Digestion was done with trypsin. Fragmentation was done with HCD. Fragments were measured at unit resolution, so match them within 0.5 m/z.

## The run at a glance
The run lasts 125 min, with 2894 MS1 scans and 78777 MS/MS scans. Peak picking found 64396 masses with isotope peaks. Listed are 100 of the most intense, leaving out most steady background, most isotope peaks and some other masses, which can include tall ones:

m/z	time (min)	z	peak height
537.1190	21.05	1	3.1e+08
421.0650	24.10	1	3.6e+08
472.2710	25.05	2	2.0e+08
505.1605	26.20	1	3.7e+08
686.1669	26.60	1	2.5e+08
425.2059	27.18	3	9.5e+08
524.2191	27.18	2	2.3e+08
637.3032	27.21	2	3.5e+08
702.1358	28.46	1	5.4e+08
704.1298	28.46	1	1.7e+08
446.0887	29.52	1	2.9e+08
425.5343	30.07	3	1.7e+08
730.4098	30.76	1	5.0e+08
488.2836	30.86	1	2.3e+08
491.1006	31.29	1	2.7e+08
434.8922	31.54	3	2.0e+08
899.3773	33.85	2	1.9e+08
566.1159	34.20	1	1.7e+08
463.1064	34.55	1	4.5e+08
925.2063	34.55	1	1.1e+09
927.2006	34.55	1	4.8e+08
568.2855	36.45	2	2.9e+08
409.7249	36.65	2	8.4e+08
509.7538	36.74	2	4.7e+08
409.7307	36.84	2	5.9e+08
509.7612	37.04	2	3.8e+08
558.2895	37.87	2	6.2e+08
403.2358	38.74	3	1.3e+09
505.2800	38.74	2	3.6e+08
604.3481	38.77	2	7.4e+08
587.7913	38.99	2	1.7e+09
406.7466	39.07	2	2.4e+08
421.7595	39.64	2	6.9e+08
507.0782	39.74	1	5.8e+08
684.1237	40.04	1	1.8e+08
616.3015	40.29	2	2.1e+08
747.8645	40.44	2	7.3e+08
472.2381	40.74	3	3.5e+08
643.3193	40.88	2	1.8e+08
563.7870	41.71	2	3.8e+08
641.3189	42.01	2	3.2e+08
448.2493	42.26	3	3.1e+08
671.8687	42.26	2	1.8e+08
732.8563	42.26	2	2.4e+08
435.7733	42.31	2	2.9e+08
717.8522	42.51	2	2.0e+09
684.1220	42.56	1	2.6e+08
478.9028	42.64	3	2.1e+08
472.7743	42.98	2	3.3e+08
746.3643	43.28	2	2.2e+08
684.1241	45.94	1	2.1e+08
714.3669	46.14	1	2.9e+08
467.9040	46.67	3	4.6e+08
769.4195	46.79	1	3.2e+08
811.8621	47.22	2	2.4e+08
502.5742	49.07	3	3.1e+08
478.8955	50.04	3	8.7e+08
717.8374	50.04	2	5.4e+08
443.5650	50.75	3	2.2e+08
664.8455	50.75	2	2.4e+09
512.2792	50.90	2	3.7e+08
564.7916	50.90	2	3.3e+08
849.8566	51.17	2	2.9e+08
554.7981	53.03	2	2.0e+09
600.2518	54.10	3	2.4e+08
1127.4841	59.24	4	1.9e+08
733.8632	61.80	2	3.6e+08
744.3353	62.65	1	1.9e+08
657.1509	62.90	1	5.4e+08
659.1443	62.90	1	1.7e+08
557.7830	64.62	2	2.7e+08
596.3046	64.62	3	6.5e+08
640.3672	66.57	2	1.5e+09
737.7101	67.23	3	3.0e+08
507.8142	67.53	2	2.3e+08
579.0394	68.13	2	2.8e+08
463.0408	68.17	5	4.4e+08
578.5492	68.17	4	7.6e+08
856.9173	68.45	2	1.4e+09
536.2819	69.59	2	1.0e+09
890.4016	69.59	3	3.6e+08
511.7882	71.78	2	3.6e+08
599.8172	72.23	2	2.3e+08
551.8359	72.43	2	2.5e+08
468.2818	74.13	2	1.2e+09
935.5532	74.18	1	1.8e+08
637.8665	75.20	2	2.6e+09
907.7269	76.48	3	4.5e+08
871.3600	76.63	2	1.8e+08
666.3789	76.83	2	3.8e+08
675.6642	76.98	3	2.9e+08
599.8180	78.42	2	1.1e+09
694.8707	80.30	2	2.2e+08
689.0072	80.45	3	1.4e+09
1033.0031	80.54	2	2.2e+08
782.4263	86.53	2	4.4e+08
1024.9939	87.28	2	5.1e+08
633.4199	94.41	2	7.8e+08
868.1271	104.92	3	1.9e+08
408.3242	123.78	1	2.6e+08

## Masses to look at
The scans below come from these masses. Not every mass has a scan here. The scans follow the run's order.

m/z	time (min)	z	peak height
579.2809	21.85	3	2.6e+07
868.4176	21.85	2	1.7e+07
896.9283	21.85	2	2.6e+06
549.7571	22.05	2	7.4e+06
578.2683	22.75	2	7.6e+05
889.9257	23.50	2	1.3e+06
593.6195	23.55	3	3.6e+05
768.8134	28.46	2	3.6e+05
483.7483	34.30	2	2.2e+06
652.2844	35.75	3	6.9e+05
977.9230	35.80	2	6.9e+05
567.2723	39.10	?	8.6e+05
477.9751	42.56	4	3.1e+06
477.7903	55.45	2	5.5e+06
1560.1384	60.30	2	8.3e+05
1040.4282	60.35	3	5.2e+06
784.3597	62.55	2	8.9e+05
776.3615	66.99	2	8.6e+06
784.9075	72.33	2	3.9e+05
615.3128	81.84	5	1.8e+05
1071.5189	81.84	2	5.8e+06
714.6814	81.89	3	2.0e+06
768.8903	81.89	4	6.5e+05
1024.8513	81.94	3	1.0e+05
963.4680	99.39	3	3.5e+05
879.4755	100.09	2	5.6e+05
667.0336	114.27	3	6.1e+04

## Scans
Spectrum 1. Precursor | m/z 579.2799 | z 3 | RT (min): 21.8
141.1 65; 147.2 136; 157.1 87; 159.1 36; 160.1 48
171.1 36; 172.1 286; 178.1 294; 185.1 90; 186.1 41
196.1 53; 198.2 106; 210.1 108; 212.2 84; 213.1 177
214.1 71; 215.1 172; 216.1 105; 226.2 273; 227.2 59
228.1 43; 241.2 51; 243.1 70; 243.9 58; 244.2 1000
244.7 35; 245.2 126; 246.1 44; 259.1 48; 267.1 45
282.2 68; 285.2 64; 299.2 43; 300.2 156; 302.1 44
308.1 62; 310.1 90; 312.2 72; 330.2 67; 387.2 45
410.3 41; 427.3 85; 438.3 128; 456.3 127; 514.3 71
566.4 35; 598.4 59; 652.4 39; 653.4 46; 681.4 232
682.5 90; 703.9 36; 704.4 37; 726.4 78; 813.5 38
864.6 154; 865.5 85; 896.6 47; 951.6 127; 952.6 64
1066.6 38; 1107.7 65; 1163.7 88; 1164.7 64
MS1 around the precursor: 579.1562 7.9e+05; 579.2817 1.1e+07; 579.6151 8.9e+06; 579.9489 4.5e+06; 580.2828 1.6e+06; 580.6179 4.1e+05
Peak identities:
147.2: y1 +K
244.2: y2 +P
456.3: y4 +PD
681.4: y6 +PQ
896.6: y8 +SK
1107.7: y10 +PN
703.9: y13++ +PDS
172.1: b3 +GGG
243.1: b4 +A
330.2: b5 +S
427.3: b6 +P
726.4: b9 +DSP
226.2: y2-H2O
438.3: y4-H2O
566.4: y5-H2O
312.2: b5-H2O
215.1: a4
682.5: y6 13C
Putative peptide: GGGASPDSPNSKPQPDPK
Chance of being right: 0.99
Close rivals: none in contention

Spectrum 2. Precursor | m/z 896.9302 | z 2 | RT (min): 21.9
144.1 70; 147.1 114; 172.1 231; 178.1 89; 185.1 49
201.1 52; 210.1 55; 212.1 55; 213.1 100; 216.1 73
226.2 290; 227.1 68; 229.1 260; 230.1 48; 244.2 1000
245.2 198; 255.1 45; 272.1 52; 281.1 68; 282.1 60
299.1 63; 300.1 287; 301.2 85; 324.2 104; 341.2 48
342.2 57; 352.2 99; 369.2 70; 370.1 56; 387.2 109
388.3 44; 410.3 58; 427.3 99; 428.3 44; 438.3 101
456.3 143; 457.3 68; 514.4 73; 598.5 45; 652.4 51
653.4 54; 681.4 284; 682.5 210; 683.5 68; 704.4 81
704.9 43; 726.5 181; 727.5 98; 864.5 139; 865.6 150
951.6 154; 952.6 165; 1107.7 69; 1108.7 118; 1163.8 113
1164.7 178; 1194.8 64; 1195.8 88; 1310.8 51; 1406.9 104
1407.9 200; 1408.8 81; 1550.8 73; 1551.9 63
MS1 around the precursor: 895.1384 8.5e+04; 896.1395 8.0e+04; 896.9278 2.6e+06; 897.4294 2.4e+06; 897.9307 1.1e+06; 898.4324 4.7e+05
Relative to scan 1, the neutral mass is about 57.03 Da heavier. Recurring here: that scan's y1, y2, y4, y6 and y10. Moved by the same mass: scan 1's b3 to 229.1, b4 to 300.1, b5 to 387.2.
Peak identities:
147.1: y1 +K
244.2: y2 +P
456.3: y4 +PD
681.4: y6 +PQ
1107.7: y10
1406.9: y13 +PDS
172.1: b2 +(cam)-GG
229.1: b3 +G
300.1: b4 +A
387.2: b5 +S
226.2: y2-H2O
341.2: y3-H2O
342.2: y3-NH3
438.3: y4-H2O
212.1: b3-NH3
369.2: b5-H2O
144.1: a2
201.1: a3
272.1: a4
Putative peptide: (cam)-GGGASPDSPNSKPQPDPK
Chance of being right: 0.75
Close rivals: none in contention

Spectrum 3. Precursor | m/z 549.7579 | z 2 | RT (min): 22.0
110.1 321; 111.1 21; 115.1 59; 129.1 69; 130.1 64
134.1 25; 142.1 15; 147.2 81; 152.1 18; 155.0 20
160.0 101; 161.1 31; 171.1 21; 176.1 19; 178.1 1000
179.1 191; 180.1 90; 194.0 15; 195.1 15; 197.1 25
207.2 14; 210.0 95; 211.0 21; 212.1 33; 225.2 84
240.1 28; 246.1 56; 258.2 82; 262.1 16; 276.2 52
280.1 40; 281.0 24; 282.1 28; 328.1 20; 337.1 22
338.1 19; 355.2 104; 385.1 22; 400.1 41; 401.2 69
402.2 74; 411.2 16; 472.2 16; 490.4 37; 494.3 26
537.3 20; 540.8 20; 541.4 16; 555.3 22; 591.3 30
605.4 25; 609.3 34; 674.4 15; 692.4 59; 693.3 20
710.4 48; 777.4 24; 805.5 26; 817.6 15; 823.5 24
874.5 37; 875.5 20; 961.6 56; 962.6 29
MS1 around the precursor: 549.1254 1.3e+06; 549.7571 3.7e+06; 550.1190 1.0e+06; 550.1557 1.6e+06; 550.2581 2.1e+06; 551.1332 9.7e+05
Peak identities:
147.2: y1 +K
276.2: y2 +E
490.4: y4 +TI
605.4: y5 +D
874.5: y8 +GPD
961.6: y9 +S
225.2: b2 +HS
282.1: b3 +G
494.3: b5 +PD
609.3: b6 +D
710.4: b7 +T
823.5: b8 +I
129.1: y1-H2O
258.2: y2-H2O
207.2: b2-H2O
591.3: b6-H2O
692.4: b7-H2O
805.5: b8-H2O
197.1: a2
540.8: precursor-H2O++
875.5: y8 13C
962.6: y9 13C
Putative peptide: HSGPDDTIEK
Chance of being right: 0.99
Close rivals: none in contention

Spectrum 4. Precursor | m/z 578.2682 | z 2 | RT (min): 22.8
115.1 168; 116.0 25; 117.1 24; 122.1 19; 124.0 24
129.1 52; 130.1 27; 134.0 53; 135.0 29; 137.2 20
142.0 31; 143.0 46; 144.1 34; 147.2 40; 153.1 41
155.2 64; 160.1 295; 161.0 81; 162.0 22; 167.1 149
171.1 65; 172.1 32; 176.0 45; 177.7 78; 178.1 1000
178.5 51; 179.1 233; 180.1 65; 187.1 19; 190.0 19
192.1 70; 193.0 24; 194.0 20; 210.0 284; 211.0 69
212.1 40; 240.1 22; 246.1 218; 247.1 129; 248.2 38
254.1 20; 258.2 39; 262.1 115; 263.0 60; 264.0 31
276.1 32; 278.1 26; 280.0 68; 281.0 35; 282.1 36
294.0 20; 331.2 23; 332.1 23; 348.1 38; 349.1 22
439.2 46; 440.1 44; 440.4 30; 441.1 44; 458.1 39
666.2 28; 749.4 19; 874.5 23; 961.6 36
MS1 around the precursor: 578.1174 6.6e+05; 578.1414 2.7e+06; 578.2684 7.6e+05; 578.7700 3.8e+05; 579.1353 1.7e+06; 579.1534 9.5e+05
Peak identities:
147.2: y1 +K
276.1: y2 +E
874.5: y8
282.1: b2 +(cam)-HS
666.2: b6
129.1: y1-H2O
258.2: y2-H2O
749.4: b7-H2O
167.1: a1
254.1: a2
Putative peptide: (cam)-HSGPDDTIEK
Chance of being right: 0.25
Close rivals: H(cam)SGPDDTIEK (0.10)

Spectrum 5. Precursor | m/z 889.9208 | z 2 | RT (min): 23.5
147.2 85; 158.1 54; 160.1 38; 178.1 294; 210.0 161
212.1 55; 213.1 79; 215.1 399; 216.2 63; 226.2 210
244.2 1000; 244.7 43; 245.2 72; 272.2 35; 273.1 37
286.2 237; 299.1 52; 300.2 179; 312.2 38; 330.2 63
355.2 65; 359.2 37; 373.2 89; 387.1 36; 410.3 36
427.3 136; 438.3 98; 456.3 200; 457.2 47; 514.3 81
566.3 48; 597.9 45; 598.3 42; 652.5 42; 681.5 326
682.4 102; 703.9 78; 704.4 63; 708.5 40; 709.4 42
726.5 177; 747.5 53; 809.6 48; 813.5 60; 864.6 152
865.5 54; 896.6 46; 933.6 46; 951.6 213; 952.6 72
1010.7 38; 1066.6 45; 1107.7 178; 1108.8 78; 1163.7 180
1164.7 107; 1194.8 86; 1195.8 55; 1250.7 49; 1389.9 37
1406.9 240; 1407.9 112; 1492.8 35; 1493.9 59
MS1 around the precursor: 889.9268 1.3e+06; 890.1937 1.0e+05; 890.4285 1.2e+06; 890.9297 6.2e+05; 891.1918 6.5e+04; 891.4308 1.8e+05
Compared with scan 1, the neutral mass is about 43.01 Da heavier. The peaks in common include that scan's y1, y2, y4, y6, y8, y10 and y13++. Moved by the same mass: scan 1's b3 to 215.1, b4 to 286.2, b5 to 373.2.
Peak identities:
147.2: y1 +K
244.2: y2 +P
359.2: y3 +D
456.3: y4 +P
681.5: y6 +PQ
809.6: y7 +K
896.6: y8 +S
1010.7: y9 +N
1107.7: y10 +P
1194.8: y11 +S
597.9: y11++
1406.9: y13 +PD
703.9: y13++
1493.9: y14 +S
747.5: y14++
158.1: b2 +(carb)-GG
215.1: b3 +G
286.2: b4 +A
373.2: b5 +S
226.2: y2-H2O
438.3: y4-H2O
566.3: y5-H2O
355.2: b5-H2O
457.2: y4 13C
682.4: y6 13C
1108.8: y10 13C
1195.8: y11 13C
1407.9: y13 13C
Putative peptide: (carb)-GGGASPDSPNSKPQPDPK
Chance of being right: 0.90
Close rivals: none in contention

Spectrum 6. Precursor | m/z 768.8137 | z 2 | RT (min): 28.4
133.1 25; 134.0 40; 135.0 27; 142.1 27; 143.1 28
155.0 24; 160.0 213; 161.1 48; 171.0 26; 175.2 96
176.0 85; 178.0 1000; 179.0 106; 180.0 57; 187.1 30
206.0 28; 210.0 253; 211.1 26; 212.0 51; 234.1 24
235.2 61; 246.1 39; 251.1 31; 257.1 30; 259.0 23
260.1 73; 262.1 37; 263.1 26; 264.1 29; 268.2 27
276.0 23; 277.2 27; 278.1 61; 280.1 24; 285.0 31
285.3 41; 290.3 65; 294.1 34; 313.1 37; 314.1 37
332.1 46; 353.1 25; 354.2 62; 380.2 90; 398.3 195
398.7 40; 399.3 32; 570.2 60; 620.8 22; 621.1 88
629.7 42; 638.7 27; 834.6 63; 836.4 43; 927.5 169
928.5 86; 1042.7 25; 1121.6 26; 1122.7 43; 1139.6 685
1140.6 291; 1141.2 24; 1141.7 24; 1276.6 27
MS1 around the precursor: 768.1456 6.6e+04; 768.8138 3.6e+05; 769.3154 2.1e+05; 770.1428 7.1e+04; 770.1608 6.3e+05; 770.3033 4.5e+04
Peak identities:
175.2: y1 +R
290.3: y2 +D
927.5: y7
1139.6: y9 +PD
1276.6: y10 +H
398.3: b3 +IFH
380.2: b3-H2O
928.5: y7 13C
1140.6: y9 13C
Putative peptide: IFHPDTC(cam)SC(cam)EDR
Chance of being right: 0.80
Close rivals: LFHPDTC(cam)SC(cam)EDR (0.20)

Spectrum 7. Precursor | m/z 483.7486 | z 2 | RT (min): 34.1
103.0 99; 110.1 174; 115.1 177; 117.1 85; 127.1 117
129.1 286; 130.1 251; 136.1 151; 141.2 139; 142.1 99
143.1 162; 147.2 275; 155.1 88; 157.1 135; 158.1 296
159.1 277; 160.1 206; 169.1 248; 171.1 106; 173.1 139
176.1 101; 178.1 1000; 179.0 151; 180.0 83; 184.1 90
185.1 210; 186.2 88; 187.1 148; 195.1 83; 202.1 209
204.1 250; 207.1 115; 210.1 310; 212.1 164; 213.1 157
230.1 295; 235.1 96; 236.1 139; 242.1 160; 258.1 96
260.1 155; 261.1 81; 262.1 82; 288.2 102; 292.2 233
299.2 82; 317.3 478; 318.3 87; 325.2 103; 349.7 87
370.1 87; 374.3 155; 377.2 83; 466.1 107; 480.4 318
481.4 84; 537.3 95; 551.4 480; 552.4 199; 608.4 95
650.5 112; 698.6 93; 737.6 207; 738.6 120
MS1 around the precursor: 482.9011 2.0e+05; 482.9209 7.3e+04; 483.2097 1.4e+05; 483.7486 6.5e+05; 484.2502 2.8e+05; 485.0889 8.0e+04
Peak identities:
147.2: y1 +K
317.3: y3 +GL
480.4: y4 +Y
551.4: y5 +A
650.5: y6 +V
737.6: y7 +S
115.1: b1 +(cam)-G
230.1: b2 +D
212.1: b2-H2O
299.2: b3-H2O
202.1: a2
136.1: Imm-Y
481.4: y4 13C
552.4: y5 13C
738.6: y7 13C
Putative peptide: (cam)-GDSVAYGLK
Chance of being right: 0.70
Close rivals: GD(cam)SVAYGLK (0.15)

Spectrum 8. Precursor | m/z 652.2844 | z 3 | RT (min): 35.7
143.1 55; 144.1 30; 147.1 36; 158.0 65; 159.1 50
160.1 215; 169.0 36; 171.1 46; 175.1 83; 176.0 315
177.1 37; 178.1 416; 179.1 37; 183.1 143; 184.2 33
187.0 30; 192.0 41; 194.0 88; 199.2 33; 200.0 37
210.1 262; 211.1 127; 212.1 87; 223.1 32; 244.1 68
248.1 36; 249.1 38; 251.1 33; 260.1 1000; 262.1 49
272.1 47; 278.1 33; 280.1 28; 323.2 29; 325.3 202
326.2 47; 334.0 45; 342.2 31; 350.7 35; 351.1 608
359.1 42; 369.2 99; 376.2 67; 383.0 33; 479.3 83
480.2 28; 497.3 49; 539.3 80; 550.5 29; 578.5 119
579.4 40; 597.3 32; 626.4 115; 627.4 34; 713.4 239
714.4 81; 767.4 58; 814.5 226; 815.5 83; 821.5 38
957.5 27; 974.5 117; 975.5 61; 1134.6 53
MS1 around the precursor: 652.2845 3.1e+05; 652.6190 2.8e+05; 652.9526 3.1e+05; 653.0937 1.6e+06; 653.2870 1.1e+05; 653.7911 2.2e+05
Peak identities:
175.1: y1 +R
376.2: y3 +SN
539.3: y4 +Y
626.4: y5 +S
713.4: y6 +S
814.5: y7 +T
974.5: y8 +C(cam)
1134.6: y9 +C(cam)
767.4: y13++
325.3: b3 +PIN
479.3: b5 +PG
578.5: b6 +V
821.5: b8 +DQ
183.1: a2
480.2: b5 13C
579.4: b6 13C
627.4: y5 13C
714.4: y6 13C
815.5: y7 13C
975.5: y8 13C
Putative peptide: PINPGVDQC(cam)C(cam)TSSYSNR
Chance of being right: 0.99
Close rivals: none in contention

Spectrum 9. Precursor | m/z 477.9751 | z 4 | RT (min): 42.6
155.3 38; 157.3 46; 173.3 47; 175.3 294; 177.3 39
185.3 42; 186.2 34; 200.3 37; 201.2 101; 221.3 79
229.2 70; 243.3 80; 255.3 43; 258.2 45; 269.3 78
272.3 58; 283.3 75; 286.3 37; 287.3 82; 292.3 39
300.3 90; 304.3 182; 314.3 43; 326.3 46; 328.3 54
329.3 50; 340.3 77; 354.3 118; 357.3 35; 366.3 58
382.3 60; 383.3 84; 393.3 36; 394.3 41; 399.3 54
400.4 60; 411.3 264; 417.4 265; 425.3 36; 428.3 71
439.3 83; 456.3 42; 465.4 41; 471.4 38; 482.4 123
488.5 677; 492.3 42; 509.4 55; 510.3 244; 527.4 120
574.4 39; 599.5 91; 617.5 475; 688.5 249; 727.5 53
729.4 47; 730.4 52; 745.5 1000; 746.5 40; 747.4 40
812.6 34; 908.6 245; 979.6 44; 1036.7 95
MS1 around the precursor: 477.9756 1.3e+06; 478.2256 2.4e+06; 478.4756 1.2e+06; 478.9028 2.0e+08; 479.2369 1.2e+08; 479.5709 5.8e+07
Peak identities: none
Putative peptide: no confident match

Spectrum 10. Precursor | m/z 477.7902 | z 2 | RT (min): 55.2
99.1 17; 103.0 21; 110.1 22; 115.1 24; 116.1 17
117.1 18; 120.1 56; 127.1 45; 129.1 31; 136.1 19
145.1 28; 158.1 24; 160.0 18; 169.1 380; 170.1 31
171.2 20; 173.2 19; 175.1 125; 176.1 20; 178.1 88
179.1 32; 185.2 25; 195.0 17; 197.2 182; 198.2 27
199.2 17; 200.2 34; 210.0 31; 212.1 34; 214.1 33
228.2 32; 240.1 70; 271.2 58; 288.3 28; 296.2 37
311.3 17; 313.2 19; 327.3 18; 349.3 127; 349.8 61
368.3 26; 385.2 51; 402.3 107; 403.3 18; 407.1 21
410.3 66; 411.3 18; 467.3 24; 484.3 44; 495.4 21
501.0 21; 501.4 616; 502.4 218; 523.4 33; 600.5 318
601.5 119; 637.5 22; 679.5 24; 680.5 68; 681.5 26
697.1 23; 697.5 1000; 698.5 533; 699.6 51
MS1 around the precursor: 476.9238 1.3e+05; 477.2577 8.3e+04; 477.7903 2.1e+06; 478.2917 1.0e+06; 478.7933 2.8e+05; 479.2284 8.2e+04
Peak identities:
175.1: y1 +R
288.3: y2 +L
402.3: y3 +N
501.4: y4 +V
600.5: y5 +V
697.5: y6 +P
349.3: y6++
145.1: b2 +GS
158.1: y1-NH3
271.2: y2-NH3
484.3: y4-NH3
679.5: y6-H2O
680.5: y6-NH3
127.1: b2-H2O
240.1: b3-H2O
403.3: y3 13C
502.4: y4 13C
601.5: y5 13C
681.5: y6-NH3 13C
698.5: y6 13C
Putative peptide: GSLPVVNLR
Chance of being right: 0.99
Close rivals: none in contention

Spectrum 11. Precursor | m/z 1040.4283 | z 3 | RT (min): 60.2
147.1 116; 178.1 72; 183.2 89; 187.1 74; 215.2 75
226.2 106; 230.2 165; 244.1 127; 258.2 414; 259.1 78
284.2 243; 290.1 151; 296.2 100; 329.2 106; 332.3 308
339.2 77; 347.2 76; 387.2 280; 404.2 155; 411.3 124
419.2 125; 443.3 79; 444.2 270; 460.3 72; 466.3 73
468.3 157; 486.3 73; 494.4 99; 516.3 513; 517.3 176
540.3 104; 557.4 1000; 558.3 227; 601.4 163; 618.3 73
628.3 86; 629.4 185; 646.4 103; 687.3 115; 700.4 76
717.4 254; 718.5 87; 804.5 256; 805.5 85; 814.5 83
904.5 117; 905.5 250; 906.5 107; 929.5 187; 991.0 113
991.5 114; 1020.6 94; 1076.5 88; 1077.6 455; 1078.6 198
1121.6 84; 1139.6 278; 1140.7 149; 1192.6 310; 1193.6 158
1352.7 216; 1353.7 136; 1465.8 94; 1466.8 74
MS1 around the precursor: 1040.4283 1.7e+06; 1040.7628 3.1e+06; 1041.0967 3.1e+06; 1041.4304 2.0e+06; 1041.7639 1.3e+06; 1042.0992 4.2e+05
Peak identities:
147.1: y1 +K
332.3: y3 +GQ
460.3: y4 +Q
557.4: y5 +P
717.4: y6 +C(cam)
804.5: y7 +S
905.5: y8 +T
1020.6: y9 +D
1077.6: y10 +G
1192.6: y11 +D
1352.7: y12 +C(cam)
1465.8: y13 +L
991.0: y17++
486.3: b5
646.4: b6 +C(cam)
814.5: b8 +PA
929.5: b9 +D
1139.6: b11 +PL
258.2: y2-NH3
443.3: y4-NH3
540.3: y5-NH3
700.4: y6-NH3
339.2: b4-H2O
468.3: b5-H2O
628.3: b6-H2O
1121.6: b11-H2O
215.2: a2
618.3: a6
558.3: y5 13C
718.5: y6 13C
805.5: y7 13C
906.5: y8 13C
1078.6: y10 13C
1140.7: b11 13C
1193.6: y11 13C
1353.7: y12 13C
1466.8: y13 13C
Putative peptide: ELGGEC(cam)PADPLPC(cam)EELC(cam)DGDTSC(cam)PQGQK
Chance of being right: 0.99
Close rivals: none in contention

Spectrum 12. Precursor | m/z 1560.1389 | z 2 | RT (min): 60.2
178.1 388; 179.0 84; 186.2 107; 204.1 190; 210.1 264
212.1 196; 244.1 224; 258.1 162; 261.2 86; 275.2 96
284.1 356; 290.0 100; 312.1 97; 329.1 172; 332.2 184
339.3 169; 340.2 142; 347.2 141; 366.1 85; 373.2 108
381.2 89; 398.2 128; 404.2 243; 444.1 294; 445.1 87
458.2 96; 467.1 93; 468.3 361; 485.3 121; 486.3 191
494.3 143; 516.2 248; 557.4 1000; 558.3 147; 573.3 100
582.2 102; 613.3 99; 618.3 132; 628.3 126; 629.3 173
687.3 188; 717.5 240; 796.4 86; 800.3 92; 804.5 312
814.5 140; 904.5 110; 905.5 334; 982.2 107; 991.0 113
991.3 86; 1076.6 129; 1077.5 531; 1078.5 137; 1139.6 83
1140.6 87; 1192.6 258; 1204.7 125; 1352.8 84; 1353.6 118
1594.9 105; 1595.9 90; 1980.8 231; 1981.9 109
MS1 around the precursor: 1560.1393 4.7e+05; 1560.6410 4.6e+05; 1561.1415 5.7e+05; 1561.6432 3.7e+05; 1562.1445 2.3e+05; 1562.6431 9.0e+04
Same neutral mass as scan 11, in a different charge state and at about the same time. The peaks in common include scan 11's y5, y6, y7, y8, y10, y11, y12 and y17++.
Peak identities:
275.2: y2 +QK
332.2: y3 +G
557.4: y5 +PQ
717.5: y6 +C(cam)
804.5: y7 +S
905.5: y8 +T
1077.5: y10 +GD
1192.6: y11 +D
1352.8: y12 +C(cam)
1980.8: y17
991.0: y17++
486.3: b5
814.5: b8 +C(cam)PA
1139.6: b11 +DPL
258.1: y2-NH3
339.3: b4-H2O
468.3: b5-H2O
628.3: b6-H2O
629.3: b6-NH3
796.4: b8-H2O
618.3: a6
558.3: y5 13C
1078.5: y10 13C
1981.9: y17 13C
Putative peptide: ELGGEC(cam)PADPLPC(cam)EELC(cam)DGDTSC(cam)PQGQK
Chance of being right: 0.90
Close rivals: none in contention

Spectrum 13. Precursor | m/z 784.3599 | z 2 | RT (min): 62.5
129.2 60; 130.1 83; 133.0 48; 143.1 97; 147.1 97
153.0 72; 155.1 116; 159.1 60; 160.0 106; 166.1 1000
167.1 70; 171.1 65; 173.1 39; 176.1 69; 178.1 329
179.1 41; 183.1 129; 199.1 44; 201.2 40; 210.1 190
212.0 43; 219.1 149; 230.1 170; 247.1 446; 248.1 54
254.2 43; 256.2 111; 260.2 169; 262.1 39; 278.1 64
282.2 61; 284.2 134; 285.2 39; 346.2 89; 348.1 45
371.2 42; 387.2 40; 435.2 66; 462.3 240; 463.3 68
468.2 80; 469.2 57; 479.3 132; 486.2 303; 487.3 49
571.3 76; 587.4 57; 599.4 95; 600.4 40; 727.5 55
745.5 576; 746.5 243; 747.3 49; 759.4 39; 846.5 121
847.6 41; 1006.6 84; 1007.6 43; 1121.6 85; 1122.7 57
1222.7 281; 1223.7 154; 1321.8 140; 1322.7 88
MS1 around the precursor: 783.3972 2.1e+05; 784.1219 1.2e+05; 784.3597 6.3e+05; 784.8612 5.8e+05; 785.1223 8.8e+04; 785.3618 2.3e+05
Peak identities:
147.1: y1 +K
260.2: y2 +I
462.3: y4 +SD
745.5: y6 +PW
846.5: y7 +T
1006.6: y8 +C(cam)
1121.6: y9 +D
1222.7: y10 +T
1321.8: y11 +V
247.1: b2 +VM(ox)
346.2: b3 +V
129.2: y1-H2O
130.1: y1-NH3
727.5: y6-H2O
230.1: b2-NH3
219.1: a2
159.1: Imm-W
463.3: y4 13C
746.5: y6 13C
847.6: y7 13C
1007.6: y8 13C
1122.7: y9 13C
1223.7: y10 13C
1322.7: y11 13C
Putative peptide: VM(ox)VTDC(cam)TPWSDIK
Chance of being right: 0.99
Close rivals: none in contention

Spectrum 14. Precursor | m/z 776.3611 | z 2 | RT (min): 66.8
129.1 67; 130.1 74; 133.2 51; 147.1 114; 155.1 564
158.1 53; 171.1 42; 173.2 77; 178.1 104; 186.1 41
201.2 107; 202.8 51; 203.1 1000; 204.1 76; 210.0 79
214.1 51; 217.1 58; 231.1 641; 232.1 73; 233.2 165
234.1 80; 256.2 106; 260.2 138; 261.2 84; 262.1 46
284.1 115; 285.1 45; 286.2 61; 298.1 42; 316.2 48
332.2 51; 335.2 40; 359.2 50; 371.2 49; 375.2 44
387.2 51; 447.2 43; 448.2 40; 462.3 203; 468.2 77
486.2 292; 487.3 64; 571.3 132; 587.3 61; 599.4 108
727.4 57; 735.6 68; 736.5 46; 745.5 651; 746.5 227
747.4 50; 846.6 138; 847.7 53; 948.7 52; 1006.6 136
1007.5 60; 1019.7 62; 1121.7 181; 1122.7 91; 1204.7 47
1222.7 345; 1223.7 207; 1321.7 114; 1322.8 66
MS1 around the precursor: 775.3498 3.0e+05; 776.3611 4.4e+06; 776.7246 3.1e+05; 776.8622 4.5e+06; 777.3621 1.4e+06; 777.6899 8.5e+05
Compared with scan 13, the neutral mass is about 16.00 Da lighter. The peaks in common include that scan's y2, y4, y6, y7, y8, y9, y10 and y11. Moved by the same mass: that scan's b2 to 231.1.
Peak identities:
147.1: y1 +K
260.2: y2 +I
375.2: y3 +D
462.3: y4 +S
745.5: y6 +PW
846.6: y7 +T
1006.6: y8 +C(cam)
1121.7: y9 +D
1222.7: y10 +T
1321.7: y11 +V
231.1: b2 +VM
129.1: y1-H2O
130.1: y1-NH3
727.4: y6-H2O
1204.7: y10-H2O
203.1: a2
746.5: y6 13C
847.7: y7 13C
1007.5: y8 13C
1122.7: y9 13C
1223.7: y10 13C
1322.8: y11 13C
Putative peptide: VMVTDC(cam)TPWSDIK
Chance of being right: 0.99
Close rivals: none in contention

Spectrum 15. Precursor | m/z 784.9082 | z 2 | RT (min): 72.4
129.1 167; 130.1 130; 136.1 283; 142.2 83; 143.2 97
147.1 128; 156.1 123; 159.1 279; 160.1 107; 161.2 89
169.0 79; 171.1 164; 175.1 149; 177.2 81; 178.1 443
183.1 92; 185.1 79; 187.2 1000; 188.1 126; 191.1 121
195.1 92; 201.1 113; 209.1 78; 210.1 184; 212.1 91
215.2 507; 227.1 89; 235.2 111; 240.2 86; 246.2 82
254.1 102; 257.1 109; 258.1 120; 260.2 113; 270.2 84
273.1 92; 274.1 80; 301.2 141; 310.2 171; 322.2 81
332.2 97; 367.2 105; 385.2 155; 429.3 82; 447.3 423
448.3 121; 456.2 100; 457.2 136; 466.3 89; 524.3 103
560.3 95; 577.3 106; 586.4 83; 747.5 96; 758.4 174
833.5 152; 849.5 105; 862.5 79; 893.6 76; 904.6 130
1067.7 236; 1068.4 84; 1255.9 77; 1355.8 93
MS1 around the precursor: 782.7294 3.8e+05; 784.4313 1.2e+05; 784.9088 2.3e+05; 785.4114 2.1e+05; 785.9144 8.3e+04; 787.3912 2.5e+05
Peak identities:
147.1: y1 +K
310.2: y2 +Y
447.3: y3 +H
560.3: y4 +I
833.5: y6 +SW
904.6: y7 +A
215.2: b2 +TL
129.1: y1-H2O
429.3: y3-H2O
385.2: b4-H2O
187.2: a2
136.1: Imm-Y
159.1: Imm-W
448.3: y3 13C
Putative peptide: TLTSVYASWIHYK
Chance of being right: 0.99
Close rivals: none in contention

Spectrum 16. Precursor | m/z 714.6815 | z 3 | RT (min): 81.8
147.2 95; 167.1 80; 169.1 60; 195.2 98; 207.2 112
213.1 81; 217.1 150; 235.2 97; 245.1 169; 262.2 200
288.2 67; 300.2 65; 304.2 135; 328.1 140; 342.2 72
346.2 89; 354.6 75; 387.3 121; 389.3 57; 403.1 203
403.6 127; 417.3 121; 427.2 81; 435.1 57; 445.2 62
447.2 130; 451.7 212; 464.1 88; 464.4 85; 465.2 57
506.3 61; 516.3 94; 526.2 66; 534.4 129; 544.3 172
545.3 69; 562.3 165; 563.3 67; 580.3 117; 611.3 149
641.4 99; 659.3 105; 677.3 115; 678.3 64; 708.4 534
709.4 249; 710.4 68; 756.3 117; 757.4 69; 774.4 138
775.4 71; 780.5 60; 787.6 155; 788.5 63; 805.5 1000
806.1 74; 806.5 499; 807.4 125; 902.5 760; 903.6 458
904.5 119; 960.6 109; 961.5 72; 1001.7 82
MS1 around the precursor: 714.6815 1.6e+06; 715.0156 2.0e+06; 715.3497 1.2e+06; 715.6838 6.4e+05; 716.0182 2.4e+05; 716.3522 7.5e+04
Peak identities:
147.2: y1 +K
262.2: y2 +D
464.4: y4 +SD
611.3: y5 +F
708.4: y6 +P
354.6: y6++
805.5: y7 +P
902.5: y8 +P
451.7: y8++
1001.7: y9 +V
235.2: b2 +FS
435.1: b4 +SL
534.4: b5 +V
217.1: b2-H2O
304.2: b3-H2O
417.3: b4-H2O
516.3: b5-H2O
960.6: b9-H2O
207.2: a2
506.3: a5
709.4: y6 13C
903.6: y8 13C
961.5: b9-H2O 13C
Putative peptide: FSSLVVDETYVPPPFSDDK
Chance of being right: 0.99
Close rivals: none in contention

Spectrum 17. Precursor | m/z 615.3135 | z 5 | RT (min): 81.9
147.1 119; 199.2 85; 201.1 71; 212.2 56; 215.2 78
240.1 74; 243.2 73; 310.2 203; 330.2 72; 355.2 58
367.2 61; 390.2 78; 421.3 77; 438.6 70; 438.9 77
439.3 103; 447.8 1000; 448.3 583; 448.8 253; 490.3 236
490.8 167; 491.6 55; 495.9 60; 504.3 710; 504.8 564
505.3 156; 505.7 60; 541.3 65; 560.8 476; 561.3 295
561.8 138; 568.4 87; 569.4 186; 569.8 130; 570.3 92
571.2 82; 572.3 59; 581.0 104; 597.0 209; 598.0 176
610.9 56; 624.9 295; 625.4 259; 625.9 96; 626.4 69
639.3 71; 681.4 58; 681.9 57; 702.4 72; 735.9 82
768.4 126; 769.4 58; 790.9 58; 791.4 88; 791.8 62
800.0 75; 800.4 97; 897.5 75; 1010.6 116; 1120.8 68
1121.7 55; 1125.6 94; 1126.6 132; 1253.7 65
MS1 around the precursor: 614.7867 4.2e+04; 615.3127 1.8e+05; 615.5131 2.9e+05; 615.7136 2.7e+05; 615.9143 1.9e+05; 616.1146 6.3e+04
Peak identities:
147.1: y1 +K
310.2: y2 +Y
439.3: y3 +E
568.4: y4 +E
639.3: y5 +A
768.4: y6 +E
897.5: y7 +E
1010.6: y8 +L
1125.6: y9 +D
1253.7: y10 +K
800.0: y13++ +ESE
541.3: b5
390.2: b7++ +HT
447.8: b8++ +D
504.3: b9++ +L
560.8: b10++ +L
624.9: b11++ +Q
681.4: b12++ +L
421.3: y3-H2O
790.9: y13-H2O++
769.4: y6 13C
Putative peptide: RLEAAHTDLLQLLESEKDLEEAEEYK
Chance of being right: 0.99
Close rivals: none in contention

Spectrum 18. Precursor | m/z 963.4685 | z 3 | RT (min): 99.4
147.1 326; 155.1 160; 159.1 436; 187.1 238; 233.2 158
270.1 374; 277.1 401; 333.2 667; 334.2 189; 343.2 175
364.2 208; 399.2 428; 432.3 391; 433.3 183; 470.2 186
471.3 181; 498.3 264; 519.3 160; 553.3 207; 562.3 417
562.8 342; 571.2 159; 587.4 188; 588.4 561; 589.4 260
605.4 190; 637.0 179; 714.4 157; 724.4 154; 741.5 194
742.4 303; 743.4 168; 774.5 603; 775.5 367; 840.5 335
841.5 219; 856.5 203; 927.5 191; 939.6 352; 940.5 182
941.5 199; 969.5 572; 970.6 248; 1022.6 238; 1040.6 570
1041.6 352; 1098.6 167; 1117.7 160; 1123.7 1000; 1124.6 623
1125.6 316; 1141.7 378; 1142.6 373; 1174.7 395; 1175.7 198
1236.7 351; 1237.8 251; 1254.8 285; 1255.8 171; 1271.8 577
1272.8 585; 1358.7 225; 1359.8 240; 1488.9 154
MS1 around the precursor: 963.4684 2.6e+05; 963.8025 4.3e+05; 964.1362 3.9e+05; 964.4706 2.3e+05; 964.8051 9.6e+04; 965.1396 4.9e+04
Peak identities:
147.1: y1 +K
333.2: y2 +W
432.3: y3 +V
588.4: y5 +GV
774.5: y6 +W
1117.7: y9 +DEV
1174.7: y10 +G
1271.8: y11 +P
1358.7: y12 +S
605.4: b5
742.4: b6 +H
856.5: b8 +GG
969.5: b9 +I
1040.6: b10 +A
1141.7: b11 +T
1254.8: b12 +I
587.4: b5-H2O
724.4: b6-H2O
1022.6: b10-H2O
1123.7: b11-H2O
1236.7: b12-H2O
714.4: a6
941.5: a9
571.2: b11++ or y5-NH3
159.1: Imm-W
589.4: y5 13C
743.4: b6 13C
775.5: y6 13C
970.6: b9 13C
1041.6: b10 13C
1124.6: b11-H2O 13C
1175.7: y10 13C
1237.8: b12-H2O 13C
1255.8: b12 13C
1359.8: y12 13C
Putative peptide: TSETWHGGIATIFESPGDEVWGVVWK
Chance of being right: 0.99
Close rivals: none in contention

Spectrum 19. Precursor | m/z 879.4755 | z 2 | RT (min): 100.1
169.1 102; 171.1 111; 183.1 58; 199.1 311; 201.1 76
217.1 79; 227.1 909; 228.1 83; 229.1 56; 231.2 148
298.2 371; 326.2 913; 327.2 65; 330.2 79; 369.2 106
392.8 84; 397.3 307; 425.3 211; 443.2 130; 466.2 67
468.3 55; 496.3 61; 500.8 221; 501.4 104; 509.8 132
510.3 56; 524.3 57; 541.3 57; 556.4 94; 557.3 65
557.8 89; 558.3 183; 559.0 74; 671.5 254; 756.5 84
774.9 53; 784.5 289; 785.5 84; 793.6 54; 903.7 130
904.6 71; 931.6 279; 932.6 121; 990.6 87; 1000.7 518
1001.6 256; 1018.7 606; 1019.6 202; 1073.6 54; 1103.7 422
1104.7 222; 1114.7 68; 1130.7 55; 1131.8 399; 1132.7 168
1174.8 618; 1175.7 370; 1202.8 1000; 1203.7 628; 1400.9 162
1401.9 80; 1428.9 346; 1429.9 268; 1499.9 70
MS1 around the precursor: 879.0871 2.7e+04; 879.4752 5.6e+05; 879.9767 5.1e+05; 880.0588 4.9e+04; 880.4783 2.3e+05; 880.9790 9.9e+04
Peak identities:
231.2: y2 +VL
330.2: y3 +V
556.4: y5 +PE
443.2: b4
558.3: b5 +D
671.5: b6 +L
784.5: b7 +L
931.6: b8 +F
1018.7: b9 +S
1131.8: b10 +I
1202.8: b11 +A
1428.9: b13 +PE
425.3: b4-H2O
541.3: b5-NH3
1000.7: b9-H2O
1114.7: b10-NH3
756.5: a7
990.6: a9
1400.9: a13
1499.9: a14
785.5: b7 13C
932.6: b8 13C
1019.6: b9 13C
1132.7: b10 13C
1203.7: b11 13C
1429.9: b13 13C
Putative peptide: RGNDDLLFSIAPEVVL
Chance of being right: 0.99
Close rivals: none in contention

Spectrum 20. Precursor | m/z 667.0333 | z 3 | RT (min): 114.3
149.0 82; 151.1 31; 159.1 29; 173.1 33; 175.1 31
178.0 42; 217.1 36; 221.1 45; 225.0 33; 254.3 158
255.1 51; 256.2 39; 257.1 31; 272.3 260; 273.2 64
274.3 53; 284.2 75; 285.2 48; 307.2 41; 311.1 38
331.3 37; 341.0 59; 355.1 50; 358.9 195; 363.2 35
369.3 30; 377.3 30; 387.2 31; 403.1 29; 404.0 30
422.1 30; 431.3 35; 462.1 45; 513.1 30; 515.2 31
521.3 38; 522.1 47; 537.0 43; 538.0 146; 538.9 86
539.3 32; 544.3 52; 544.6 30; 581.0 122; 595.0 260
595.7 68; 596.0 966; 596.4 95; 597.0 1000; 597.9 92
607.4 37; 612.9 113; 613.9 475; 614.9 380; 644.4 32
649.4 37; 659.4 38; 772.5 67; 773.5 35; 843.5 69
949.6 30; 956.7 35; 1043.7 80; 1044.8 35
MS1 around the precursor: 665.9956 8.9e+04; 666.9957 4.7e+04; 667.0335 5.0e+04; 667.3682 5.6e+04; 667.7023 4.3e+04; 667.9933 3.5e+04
Peak identities:
284.2: y2 +HK
431.3: y3 +F
544.3: y4 +L
659.4: y5 +D
515.2: b5
644.4: b6 +E
843.5: b8 +QA
159.1: a2
613.9: b12++ or y11++
Putative peptide: (ac)-SGSKLEQAISALIDLFHK
Chance of being right: 0.98
Close rivals: none in contention

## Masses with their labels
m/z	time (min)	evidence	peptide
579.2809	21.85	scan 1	GGGASPDSPNSKPQPDPK
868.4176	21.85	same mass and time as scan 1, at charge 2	GGGASPDSPNSKPQPDPK
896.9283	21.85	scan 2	(cam)-GGGASPDSPNSKPQPDPK (uncertain)
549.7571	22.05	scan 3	HSGPDDTIEK
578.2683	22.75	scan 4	(cam)-HSGPDDTIEK (only a guess)
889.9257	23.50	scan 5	(carb)-GGGASPDSPNSKPQPDPK
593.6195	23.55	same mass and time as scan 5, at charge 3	(carb)-GGGASPDSPNSKPQPDPK
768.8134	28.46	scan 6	IFHPDTC(cam)SC(cam)EDR (I or L uncertain)
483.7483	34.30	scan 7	(cam)-GDSVAYGLK (site uncertain)
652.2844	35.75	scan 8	PINPGVDQC(cam)C(cam)TSSYSNR
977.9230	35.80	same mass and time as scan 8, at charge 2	PINPGVDQC(cam)C(cam)TSSYSNR
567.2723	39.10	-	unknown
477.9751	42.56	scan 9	unknown
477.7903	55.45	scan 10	GSLPVVNLR
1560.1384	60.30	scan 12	ELGGEC(cam)PADPLPC(cam)EELC(cam)DGDTSC(cam)PQGQK
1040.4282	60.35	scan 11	ELGGEC(cam)PADPLPC(cam)EELC(cam)DGDTSC(cam)PQGQK
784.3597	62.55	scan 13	VM(ox)VTDC(cam)TPWSDIK
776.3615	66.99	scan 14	VMVTDC(cam)TPWSDIK
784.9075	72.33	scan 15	TLTSVYASWIHYK
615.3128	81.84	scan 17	RLEAAHTDLLQLLESEKDLEEAEEYK
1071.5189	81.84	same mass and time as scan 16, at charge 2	FSSLVVDETYVPPPFSDDK
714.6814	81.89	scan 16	FSSLVVDETYVPPPFSDDK
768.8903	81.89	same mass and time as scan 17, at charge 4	RLEAAHTDLLQLLESEKDLEEAEEYK
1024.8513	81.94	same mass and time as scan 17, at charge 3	RLEAAHTDLLQLLESEKDLEEAEEYK
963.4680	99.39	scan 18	TSETWHGGIATIFESPGDEVWGVVWK
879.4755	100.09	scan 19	RGNDDLLFSIAPEVVL
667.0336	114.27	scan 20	(ac)-SGSKLEQAISALIDLFHK